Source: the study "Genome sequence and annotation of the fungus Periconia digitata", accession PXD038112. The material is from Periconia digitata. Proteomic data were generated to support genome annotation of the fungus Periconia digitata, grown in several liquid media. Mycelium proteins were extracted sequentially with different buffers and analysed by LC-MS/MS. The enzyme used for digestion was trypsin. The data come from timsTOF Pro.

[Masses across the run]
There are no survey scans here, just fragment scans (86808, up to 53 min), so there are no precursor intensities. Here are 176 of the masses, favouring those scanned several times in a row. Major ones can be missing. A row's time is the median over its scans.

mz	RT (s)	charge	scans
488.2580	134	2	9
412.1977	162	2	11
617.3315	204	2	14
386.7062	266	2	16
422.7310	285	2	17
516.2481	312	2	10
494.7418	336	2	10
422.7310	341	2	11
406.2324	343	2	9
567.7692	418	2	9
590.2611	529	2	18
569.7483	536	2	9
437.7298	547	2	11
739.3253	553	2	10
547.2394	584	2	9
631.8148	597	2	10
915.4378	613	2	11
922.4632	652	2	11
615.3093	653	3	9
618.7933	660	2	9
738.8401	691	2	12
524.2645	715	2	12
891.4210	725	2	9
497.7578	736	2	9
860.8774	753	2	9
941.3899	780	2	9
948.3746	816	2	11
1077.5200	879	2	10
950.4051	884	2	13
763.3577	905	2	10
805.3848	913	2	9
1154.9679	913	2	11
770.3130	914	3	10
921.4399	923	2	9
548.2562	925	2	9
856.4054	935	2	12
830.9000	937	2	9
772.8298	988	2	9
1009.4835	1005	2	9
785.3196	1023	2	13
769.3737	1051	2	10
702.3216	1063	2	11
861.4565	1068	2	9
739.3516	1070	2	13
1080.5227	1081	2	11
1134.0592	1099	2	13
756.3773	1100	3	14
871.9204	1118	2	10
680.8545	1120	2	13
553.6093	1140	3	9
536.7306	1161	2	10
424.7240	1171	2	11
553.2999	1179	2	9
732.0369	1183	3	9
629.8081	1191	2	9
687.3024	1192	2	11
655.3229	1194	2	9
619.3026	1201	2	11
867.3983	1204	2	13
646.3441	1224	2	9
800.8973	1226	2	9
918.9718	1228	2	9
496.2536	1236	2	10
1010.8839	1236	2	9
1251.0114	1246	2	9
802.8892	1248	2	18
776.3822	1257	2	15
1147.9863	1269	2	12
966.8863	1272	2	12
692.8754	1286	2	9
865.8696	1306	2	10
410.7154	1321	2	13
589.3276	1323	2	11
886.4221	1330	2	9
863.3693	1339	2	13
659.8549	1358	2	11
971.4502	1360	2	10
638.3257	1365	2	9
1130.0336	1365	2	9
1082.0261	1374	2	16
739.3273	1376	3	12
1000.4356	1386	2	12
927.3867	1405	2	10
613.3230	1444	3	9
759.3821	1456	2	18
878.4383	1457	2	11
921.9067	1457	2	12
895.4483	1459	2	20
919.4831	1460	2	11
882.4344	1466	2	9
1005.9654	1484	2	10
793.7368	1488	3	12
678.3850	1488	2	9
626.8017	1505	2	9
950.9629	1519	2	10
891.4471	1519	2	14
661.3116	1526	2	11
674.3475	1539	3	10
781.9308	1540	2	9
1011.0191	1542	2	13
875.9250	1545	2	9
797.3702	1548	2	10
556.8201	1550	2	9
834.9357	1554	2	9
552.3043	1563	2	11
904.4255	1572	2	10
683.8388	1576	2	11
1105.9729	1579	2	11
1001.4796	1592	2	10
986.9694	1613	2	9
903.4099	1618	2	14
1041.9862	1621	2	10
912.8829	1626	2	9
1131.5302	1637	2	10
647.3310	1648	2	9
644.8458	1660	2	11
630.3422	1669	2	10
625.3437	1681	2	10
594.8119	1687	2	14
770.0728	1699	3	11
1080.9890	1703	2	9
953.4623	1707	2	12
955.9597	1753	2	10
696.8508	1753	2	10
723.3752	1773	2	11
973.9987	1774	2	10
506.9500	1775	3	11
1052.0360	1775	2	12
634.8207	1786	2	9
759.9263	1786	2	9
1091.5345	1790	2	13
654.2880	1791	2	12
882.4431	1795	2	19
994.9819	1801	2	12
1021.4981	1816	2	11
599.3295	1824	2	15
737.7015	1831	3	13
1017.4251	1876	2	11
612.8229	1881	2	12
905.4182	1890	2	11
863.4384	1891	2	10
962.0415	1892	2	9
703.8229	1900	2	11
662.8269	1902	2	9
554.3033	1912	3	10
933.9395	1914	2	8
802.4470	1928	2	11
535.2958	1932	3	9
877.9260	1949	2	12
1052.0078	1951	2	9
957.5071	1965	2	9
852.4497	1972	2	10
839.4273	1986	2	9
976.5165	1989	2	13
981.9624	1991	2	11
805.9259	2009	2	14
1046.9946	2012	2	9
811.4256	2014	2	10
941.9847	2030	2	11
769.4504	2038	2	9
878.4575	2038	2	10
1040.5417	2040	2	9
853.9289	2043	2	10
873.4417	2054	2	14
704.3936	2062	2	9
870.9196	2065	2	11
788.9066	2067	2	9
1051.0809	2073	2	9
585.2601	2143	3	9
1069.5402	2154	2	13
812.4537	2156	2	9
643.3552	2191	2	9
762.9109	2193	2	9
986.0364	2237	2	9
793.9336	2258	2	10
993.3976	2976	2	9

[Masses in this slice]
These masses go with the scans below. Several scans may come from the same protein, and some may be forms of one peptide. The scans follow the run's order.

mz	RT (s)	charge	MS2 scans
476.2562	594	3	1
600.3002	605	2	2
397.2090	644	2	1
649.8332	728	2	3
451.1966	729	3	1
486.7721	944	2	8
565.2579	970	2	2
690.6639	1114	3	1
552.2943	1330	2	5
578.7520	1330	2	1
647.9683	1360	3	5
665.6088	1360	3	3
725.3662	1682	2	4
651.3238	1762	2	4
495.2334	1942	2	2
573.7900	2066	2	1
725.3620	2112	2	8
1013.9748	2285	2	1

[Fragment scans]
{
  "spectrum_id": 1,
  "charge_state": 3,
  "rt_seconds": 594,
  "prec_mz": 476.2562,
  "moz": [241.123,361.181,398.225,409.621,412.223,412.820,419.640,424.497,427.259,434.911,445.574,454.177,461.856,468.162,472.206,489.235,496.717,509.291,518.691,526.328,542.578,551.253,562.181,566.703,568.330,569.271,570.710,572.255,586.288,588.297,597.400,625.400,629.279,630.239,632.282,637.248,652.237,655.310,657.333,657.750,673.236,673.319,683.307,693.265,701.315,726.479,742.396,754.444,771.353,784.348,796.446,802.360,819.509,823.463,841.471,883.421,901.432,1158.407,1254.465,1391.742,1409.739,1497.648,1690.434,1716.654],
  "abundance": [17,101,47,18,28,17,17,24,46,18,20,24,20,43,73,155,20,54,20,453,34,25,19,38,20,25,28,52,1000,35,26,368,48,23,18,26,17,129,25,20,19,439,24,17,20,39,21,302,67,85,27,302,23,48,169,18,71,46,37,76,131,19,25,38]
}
Identified fragments:
y5 586.29
b5 526.33
y6 673.32
b6 625.40
b7 754.44
y7 802.36
b8 841.47
y4 489.24
y6-H2O 655.31
y3 361.18
y7-H2O 784.35
y4-NH3 472.21
y8 901.43
b8-H2O 823.46
b4 427.26
a6 597.40
y5-NH3 569.27
y8-H2O 883.42
Hits:
  KVQAVVESPQGER - 99%

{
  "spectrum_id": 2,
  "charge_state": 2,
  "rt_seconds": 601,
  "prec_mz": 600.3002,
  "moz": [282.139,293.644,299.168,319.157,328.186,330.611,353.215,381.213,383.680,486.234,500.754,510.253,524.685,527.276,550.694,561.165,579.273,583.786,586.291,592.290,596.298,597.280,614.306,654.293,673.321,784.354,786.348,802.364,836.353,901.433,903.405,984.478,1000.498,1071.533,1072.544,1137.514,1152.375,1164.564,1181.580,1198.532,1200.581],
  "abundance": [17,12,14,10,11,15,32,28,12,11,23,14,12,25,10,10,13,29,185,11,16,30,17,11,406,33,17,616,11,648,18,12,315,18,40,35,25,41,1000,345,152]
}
Against scan 1, this peptide measures about 227.16 Da lighter. Recurring here: that scan's y5, y6, y7 and y8. Moved by the same mass: that scan's b5 to 299.17 (b3 here), b7 to 527.28 (b5 here), b8 to 614.31 (b6 here).
Identified fragments:
y8 901.43
y7 802.36
y6 673.32
y9 1000.50
y5 586.29
y7-H2O 784.35
b6-NH3 597.28
b4-NH3 381.21
b5 527.28
y9^2+ 500.75
y10 1071.53
b3-NH3 282.14
b6 614.31
b6-H2O 596.30
b5-NH3 510.25
b3 299.17
y5^2+ 293.64
int VVE 328.19
Hits:
  QAVVESPQGER - 99%

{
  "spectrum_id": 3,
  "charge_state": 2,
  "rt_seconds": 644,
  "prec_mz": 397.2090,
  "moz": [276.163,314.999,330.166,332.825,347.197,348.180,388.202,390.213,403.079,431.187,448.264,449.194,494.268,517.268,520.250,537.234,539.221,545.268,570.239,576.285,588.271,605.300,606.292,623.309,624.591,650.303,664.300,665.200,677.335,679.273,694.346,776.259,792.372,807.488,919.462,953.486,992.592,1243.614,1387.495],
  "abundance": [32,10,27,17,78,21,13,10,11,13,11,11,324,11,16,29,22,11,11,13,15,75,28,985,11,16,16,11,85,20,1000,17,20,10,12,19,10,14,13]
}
Identified fragments:
y6 694.35
y5 623.31
y4 494.27
y3 347.20
y5-H2O 605.30
y2 276.16
prec-H2O^2+ 388.20
Hits:
  VAEFATR - 99%

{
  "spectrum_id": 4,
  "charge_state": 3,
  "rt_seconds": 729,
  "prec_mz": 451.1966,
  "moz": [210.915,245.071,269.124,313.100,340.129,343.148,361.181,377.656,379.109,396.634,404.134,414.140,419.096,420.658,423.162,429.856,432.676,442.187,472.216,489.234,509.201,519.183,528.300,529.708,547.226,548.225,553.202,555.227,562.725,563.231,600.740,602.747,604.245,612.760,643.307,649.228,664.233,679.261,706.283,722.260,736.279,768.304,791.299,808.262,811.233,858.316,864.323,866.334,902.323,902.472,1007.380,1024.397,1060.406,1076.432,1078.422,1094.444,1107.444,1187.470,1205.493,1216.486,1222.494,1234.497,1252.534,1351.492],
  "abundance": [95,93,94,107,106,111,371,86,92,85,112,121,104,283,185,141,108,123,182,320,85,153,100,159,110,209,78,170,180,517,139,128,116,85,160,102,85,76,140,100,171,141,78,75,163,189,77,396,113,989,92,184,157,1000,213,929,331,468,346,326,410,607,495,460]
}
Identified fragments:
y11-H2O 1234.50
y11 1252.53
y3 361.18
y10-NH3 1107.44
y4 489.23
y4-NH3 472.22
y10^2+ 562.73
b6 679.26
Hits:
  VQAVVESPQGER + an iron(III) ion in place of three protons (+52.911 Da) (site open) - 30%

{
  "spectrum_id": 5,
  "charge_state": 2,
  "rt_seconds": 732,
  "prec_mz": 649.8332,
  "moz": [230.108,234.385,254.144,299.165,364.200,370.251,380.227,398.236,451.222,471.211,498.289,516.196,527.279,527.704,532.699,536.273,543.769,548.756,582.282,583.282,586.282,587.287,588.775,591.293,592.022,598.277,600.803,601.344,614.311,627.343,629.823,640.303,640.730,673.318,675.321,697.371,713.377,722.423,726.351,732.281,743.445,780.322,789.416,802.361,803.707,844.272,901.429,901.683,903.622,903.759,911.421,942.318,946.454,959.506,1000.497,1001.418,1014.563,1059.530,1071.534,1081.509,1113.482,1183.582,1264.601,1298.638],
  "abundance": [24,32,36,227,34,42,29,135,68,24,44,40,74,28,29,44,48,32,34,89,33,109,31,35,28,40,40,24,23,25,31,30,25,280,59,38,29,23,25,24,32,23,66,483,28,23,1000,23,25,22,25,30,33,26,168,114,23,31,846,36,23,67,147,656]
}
Compared with scan 2, this peptide measures about 99.07 Da heavier. The peaks in common include that scan's y6, y7, y8, y9 and y10. Moved by the same mass: that scan's b3 to 398.24 (b4 here), b6 to 713.38 (b7 here).
Identified fragments:
y8 901.43
y10 1071.53
y7 802.36
y6 673.32
b3 299.17
y9 1000.50
b4 398.24
y8^2+ 451.22
y10^2+ 536.27
y11-H2O^2+ 591.29
b4-H2O 380.23
b7 713.38
Hits:
  VQAVVESPQGER - 99%

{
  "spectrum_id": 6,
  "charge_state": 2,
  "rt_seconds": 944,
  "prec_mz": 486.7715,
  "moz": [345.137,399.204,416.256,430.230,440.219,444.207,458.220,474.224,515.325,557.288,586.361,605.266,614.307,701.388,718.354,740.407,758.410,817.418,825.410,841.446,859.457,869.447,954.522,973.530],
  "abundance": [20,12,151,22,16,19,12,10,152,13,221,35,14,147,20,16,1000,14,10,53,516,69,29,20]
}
Identified fragments:
y8 758.41
y9 859.46
y6 586.36
y5 515.33
y4 416.26
y7 701.39
y9-H2O 841.45
y9^2+ 430.23
int TGDA 345.14
b7 614.31
b6 557.29
b5 458.22
Hits:
  LTGDAVGIAR - 99%

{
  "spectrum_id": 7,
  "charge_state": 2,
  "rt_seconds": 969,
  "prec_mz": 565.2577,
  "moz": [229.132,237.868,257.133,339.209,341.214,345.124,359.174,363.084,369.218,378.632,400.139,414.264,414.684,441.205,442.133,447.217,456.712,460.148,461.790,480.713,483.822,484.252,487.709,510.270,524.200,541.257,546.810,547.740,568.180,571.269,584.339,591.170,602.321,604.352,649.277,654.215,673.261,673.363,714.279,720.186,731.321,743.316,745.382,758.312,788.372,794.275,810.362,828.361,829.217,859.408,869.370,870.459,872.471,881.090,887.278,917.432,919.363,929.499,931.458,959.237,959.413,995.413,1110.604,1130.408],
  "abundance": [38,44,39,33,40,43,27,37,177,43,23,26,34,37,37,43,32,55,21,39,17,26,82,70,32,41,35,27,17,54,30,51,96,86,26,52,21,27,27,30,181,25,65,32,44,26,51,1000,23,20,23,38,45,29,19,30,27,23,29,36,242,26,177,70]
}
Identified fragments:
y7 828.36
y8 959.41
y6 731.32
y3 369.22
int PC(+57.02)SD 460.15
y7-H2O 810.36
int PC(+57.02)S 345.12
y7^2+ 414.68
y6-NH3 714.28
y4 484.25
Hits:
  GIMPC(+57.02)SDPPR - 99%

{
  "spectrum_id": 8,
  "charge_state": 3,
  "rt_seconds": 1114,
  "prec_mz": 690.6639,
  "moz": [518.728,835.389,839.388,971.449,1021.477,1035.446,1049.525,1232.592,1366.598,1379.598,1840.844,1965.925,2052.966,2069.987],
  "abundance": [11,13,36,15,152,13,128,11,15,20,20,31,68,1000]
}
Identified fragments:
prec 2069.99
y9 1021.48
b9 1049.53
b7 839.39
y16 1840.84
y17^2+ 971.45
Hits:
  KTVEEDHPIPEAVDEAYK - 60%

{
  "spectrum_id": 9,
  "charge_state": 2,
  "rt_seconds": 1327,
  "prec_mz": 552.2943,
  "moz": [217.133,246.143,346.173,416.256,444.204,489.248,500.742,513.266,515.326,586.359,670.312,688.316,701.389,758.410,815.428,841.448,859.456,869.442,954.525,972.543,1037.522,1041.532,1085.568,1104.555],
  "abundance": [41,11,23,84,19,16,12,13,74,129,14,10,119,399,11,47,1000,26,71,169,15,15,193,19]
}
Relative to scan 6, the neutral mass is about 131.05 Da heavier. Recurring here: scan 6's y4, y5, y6, y7, y8 and y9.
Identified fragments:
y9 859.46
y8 758.41
y10 972.54
y6 586.36
y7 701.39
y4 416.26
y5 515.33
y10-H2O 954.53
y9-H2O 841.45
a2 217.13
b3 346.17
b7-H2O 670.31
Hits:
  MLTGDAVGIAR - 99%

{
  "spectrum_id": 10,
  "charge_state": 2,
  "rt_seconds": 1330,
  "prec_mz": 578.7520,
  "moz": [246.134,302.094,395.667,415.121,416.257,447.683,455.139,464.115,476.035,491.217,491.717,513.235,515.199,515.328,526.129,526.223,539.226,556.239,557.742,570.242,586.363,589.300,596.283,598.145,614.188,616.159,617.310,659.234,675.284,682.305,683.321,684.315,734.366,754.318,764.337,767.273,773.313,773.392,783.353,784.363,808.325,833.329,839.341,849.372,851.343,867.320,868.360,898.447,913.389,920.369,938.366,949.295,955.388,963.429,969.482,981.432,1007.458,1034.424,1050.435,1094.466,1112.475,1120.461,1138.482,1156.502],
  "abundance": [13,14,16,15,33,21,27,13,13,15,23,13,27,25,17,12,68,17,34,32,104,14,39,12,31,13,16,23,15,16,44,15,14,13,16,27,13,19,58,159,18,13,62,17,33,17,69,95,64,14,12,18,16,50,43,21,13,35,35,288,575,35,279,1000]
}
Identified fragments:
prec 1156.50
y6 586.36
y4 416.26
prec-NH3^2+ 570.24
y5 515.33
y9-H2O^2+ 447.68
y10^2+ 513.24
y7 754.32
y10-H2O 1007.46
Hits:
  MLTGDAVGIAR with an iron(III) ion in place of three protons (+52.911 Da); the site is not settled - 40%

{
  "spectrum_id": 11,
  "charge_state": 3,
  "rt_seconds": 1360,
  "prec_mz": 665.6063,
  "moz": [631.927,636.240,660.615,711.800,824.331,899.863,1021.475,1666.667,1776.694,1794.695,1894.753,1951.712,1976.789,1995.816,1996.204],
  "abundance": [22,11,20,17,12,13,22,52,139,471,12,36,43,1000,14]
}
Identified fragments:
y15 1794.70
y15-H2O 1776.69
y16^3+ 631.93
y9 1021.48
y14-H2O^2+ 824.33
b11^2+ 636.24
Hits:
  TVEEDHPIPEAVDEAYK with an iron(III) ion in place of three protons (+52.911 Da); the site is not settled - 40%

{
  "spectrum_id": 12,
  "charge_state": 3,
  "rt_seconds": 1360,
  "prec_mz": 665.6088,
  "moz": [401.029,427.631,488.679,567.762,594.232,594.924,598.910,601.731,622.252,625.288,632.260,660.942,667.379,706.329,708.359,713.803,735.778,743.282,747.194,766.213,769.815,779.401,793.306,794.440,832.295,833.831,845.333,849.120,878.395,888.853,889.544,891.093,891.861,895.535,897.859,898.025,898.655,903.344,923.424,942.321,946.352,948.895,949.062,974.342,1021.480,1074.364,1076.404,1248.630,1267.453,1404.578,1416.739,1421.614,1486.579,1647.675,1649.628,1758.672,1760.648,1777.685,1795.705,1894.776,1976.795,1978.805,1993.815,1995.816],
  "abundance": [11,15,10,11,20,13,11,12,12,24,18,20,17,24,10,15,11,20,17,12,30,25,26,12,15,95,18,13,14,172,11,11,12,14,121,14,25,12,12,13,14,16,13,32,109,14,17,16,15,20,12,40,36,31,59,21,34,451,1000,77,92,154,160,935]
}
Identified fragments: -
Hits: no confident match

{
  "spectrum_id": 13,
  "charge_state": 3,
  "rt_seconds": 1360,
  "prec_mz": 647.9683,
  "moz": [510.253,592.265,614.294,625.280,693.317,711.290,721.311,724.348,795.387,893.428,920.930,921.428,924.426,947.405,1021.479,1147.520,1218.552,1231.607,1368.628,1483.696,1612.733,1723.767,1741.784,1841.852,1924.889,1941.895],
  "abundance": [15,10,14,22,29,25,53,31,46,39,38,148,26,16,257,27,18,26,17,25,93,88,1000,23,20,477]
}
Identified fragments:
y15 1741.78
prec 1941.90
y9 1021.48
b8 921.43
y14 1612.73
y15-H2O 1723.77
y7 795.39
a8 893.43
y16^2+ 920.93
y6 724.35
b10 1147.52
y8 924.43
y11 1231.61
b6 711.29
y13 1483.70
y5 625.28
b11 1218.55
y4 510.25
Hits:
  TVEEDHPIPEAVDEAYK - 99%

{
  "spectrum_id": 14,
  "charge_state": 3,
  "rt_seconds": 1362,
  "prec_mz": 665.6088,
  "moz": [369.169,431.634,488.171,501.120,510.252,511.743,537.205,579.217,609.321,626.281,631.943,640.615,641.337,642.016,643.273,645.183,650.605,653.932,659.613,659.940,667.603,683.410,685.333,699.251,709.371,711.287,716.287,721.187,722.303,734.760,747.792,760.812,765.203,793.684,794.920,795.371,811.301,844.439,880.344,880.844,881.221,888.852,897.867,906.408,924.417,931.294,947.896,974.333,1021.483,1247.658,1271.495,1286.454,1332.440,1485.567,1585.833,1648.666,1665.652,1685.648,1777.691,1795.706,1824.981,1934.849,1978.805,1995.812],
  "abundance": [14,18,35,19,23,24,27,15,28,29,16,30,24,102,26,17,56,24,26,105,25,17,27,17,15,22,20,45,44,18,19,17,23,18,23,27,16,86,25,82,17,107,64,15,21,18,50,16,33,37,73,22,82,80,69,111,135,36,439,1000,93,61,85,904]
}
Identified fragments: -
Hits: not identified

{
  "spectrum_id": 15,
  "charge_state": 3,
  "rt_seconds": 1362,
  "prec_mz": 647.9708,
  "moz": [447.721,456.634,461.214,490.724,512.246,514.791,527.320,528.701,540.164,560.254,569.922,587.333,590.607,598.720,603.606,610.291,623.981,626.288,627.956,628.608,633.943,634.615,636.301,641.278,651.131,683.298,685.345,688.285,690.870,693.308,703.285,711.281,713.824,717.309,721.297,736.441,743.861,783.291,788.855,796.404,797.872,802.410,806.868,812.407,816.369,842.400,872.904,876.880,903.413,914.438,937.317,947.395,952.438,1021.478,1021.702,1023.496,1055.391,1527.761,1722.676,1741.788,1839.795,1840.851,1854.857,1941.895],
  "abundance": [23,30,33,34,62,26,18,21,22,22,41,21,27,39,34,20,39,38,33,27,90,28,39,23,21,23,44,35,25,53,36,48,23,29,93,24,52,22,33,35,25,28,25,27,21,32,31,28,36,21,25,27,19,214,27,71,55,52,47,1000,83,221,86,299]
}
The same precursor as scan 13 and at about the same time. Shared peaks include that scan's b6, y9 and y15.
Identified fragments:
y15 1741.79
prec 1941.90
y16 1840.85
y9 1021.48
b6 711.28
b8-H2O 903.41
b8^2+ 461.21
y14-H2O^2+ 797.87
y14^2+ 806.87
a6 683.30
Hits:
  TVEEDHPIPEAVDEAYK - 90%

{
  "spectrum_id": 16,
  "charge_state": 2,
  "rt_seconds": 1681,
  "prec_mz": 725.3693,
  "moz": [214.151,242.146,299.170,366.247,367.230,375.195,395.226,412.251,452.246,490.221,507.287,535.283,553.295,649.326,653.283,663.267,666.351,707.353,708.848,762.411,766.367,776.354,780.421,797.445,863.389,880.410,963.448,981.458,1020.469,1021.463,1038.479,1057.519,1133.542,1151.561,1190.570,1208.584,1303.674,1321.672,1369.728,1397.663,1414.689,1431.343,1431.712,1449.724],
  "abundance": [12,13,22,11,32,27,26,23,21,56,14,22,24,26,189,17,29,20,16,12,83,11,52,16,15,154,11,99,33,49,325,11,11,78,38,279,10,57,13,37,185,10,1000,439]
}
Identified fragments:
prec 1449.72
y9 1038.48
y11 1208.58
y5 653.28
y7 880.41
y8 981.46
y6 766.37
y10 1151.56
y12 1321.67
y4 490.22
b8-NH3 780.42
y9-NH3 1021.46
y11-H2O 1190.57
y9-H2O 1020.47
b7-H2O 666.35
y3 375.20
b4-NH3 395.23
b6-NH3 553.30
b4 412.25
b3 299.17
b5-NH3 452.25
b8 797.45
y7-NH3 863.39
b2 242.15
a2 214.15
y10-H2O 1133.54
y8-H2O 963.45
b10-H2O 1057.52
Hits:
  QLGLGTNIYDAER - 99%

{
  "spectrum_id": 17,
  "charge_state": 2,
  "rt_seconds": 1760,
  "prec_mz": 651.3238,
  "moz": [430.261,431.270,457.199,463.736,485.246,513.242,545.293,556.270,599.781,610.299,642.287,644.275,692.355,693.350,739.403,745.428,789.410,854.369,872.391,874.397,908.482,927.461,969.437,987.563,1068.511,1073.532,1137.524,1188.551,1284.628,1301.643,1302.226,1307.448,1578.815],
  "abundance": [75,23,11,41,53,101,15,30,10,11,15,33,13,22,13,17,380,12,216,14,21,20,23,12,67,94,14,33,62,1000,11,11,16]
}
Identified fragments:
prec 1301.64
y7 789.41
b7 872.39
b4 513.24
y9 1073.53
y4 430.26
b9 1068.51
a4 485.25
y8^2+ 463.74
y10 1188.55
int PFDPV 556.27
b8 969.44
y5 545.29
b10-H2O 1137.52
y6 692.36
b7-H2O 854.37
b5 610.30
Hits:
  IDFHPFDPVSK - 99%

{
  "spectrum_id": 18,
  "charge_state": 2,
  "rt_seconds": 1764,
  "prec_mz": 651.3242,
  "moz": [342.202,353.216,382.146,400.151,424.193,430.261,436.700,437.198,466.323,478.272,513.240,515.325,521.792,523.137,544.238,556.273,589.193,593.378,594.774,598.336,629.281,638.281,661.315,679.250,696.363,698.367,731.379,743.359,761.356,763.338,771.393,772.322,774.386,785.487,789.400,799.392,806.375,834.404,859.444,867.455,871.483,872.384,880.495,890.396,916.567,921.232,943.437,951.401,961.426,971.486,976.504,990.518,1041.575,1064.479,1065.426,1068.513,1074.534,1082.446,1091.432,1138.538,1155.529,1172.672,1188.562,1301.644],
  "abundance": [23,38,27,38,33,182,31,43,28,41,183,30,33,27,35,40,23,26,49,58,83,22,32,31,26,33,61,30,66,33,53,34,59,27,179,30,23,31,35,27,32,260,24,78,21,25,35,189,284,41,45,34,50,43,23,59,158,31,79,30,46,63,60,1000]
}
The same precursor as scan 17 and at about the same time. The peaks in common include scan 17's b4, b7, b9, y4, y7 and y10.
Identified fragments:
prec 1301.64
b7 872.38
b4 513.24
y4 430.26
y7 789.40
y10 1188.56
b9 1068.51
y7-H2O 771.39
y10^2+ 594.77
b10 1155.53
int PFDPV 556.27
b7^2+ 436.70
Hits:
  IDFHPFDPVSK - 98%

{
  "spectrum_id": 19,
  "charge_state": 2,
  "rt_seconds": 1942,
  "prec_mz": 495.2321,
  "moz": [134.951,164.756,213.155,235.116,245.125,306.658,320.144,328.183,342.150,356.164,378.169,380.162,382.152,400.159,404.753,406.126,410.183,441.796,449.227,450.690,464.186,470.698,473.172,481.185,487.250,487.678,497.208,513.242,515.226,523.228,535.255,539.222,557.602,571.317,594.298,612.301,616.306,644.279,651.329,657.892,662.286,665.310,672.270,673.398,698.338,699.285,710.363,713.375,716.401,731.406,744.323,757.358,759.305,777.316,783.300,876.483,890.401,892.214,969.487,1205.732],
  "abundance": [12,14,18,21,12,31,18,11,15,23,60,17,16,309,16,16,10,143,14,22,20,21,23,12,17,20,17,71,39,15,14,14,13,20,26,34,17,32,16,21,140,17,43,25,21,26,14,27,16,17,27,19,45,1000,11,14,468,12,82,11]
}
Identified fragments:
y6 777.32
y7 890.40
int DFH 400.16
y5 662.29
int IDFH 513.24
y3 378.17
y6-H2O 759.31
y4 515.23
b5 612.30
y5-H2O 644.28
b5^2+ 306.66
b5-H2O 594.30
int HP 235.12
b2 213.16
y4-H2O 497.21
y6-H2O^2+ 380.16
int PF 245.13
b3 328.18
Hits:
  VIDFHPFD - 99%

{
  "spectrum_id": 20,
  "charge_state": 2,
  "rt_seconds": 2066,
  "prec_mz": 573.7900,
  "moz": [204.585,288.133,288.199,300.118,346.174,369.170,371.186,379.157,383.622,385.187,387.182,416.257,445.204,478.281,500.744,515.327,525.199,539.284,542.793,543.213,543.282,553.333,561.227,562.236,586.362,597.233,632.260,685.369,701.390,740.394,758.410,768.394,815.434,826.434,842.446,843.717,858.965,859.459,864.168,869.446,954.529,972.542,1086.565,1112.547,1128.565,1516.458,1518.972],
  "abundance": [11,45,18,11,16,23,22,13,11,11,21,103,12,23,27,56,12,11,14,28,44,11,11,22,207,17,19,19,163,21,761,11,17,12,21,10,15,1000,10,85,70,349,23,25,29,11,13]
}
Compared with scan 9, this peptide measures about 42.99 Da heavier. Shared peaks include scan 9's y4, y5, y6, y7, y8, y9 and y10.
Identified fragments:
y9 859.46
y8 758.41
y10 972.54
y6 586.36
y7 701.39
y4 416.26
y10-H2O 954.53
y5 515.33
b2 288.13
b5-H2O 543.21
int LTGD 387.18
y8-H2O 740.39
b6 632.26
b5 561.23
Hits:
  (+43.01)-MLTGDAVGIAR - 90%

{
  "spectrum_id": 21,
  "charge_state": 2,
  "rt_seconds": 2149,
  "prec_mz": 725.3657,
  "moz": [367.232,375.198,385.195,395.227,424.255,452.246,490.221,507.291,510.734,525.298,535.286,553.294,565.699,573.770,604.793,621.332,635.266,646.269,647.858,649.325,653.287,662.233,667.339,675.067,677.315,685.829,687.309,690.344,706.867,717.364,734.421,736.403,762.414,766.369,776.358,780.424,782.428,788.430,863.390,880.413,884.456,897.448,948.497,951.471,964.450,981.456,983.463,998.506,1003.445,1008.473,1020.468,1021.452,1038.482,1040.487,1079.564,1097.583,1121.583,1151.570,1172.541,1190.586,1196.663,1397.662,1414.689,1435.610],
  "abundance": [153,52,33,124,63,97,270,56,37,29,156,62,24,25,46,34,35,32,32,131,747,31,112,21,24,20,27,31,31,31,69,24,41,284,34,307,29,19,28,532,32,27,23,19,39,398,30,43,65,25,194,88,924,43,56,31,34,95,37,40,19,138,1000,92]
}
The same precursor as scan 16, but 8 min later. Shared peaks include scan 16's y3, y4, y5, y6, y7, y8, y9 and y10.
Identified fragments:
y9 1038.48
y5 653.29
y7 880.41
y8 981.46
b8-NH3 780.42
y6 766.37
y4 490.22
y9-H2O 1020.47
b4-NH3 395.23
b7-NH3 667.34
b5-NH3 452.25
y10 1151.57
y9-NH3 1021.45
b6-NH3 553.29
y3 375.20
y11^2+ 604.79
y11-H2O 1190.59
y9-H2O^2+ 510.73
y7-NH3 863.39
Hits:
  QLGLGTNIYDAER - 99%

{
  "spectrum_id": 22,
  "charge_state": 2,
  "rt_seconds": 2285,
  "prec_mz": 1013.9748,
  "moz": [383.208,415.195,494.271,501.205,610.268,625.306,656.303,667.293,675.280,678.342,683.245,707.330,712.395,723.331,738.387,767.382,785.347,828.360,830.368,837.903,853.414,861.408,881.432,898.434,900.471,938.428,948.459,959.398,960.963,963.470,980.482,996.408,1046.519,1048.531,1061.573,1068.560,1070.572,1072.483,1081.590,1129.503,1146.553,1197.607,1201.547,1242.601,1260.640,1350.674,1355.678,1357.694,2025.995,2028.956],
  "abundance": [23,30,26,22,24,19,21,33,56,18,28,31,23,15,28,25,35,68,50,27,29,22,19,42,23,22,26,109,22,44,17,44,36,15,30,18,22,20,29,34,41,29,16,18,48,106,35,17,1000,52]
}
Identified fragments:
y8 959.40
y7 828.36
b8 898.43
b7 785.35
y12 1355.68
y10 1129.50
b9-NH3 938.43
y9 1072.48
b10 1068.56
y11 1242.60
y12^2+ 678.34
Hits:
  GNNAWEILGIMPC(+57.02)SDPPR - 90%

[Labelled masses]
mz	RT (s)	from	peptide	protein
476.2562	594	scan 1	KVQAVVESPQGER	Plasma membrane ATPase (A0A9W4U9A9)
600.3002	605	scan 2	QAVVESPQGER	Plasma membrane ATPase (A0A9W4U9A9)
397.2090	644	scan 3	VAEFATR	Plasma membrane ATPase (A0A9W4U9A9)
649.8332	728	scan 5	VQAVVESPQGER	Plasma membrane ATPase (A0A9W4U9A9)
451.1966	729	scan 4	VQAVVESPQGER + an iron(III) ion in place of three protons (+52.911 Da) (site open) (only a guess)	Plasma membrane ATPase (A0A9W4U9A9), if the peptide is right
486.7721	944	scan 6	LTGDAVGIAR	Plasma membrane ATPase (A0A9W4U9A9)
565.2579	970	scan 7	GIMPC(+57.02)SDPPR	Plasma membrane ATPase (A0A9W4U9A9)
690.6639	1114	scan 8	KTVEEDHPIPEAVDEAYK (uncertain)	Plasma membrane ATPase (A0A9W4U9A9), if the peptide is right
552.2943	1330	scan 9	MLTGDAVGIAR	Plasma membrane ATPase (A0A9W4U9A9)
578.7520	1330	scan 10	MLTGDAVGIAR plus an iron(III) ion in place of three protons (+52.911 Da), site not determined (only a guess)	Plasma membrane ATPase (A0A9W4U9A9), if the peptide is right
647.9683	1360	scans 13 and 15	TVEEDHPIPEAVDEAYK	Plasma membrane ATPase (A0A9W4U9A9)
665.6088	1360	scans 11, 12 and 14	TVEEDHPIPEAVDEAYK with an iron(III) ion in place of three protons (+52.911 Da) (unlocalised) (only a guess)	Plasma membrane ATPase (A0A9W4U9A9), if the peptide is right
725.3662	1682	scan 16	QLGLGTNIYDAER	Plasma membrane ATPase (A0A9W4U9A9)
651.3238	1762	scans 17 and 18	IDFHPFDPVSK	Plasma membrane ATPase (A0A9W4U9A9)
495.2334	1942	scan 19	VIDFHPFD	Plasma membrane ATPase (A0A9W4U9A9)
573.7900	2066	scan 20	(+43.01)-MLTGDAVGIAR	Plasma membrane ATPase (A0A9W4U9A9)
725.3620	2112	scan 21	QLGLGTNIYDAER	Plasma membrane ATPase (A0A9W4U9A9)
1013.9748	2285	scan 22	GNNAWEILGIMPC(+57.02)SDPPR	Plasma membrane ATPase (A0A9W4U9A9)

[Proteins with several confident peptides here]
- Scans 1, 2, 3, 5, 6, 7, 9, 13, 15, 16, 17, 18, 19, 20, 21 and 22: 12 peptides of Plasma membrane ATPase (PDIGIT_LOCUS4206, A0A9W4U9A9). These scans cover residues 454-478, 492-508, 511-517, 529-546, 565-575 and 580-592 of its 938 residues. Scans 4, 8, 10 and 11 may belong here too.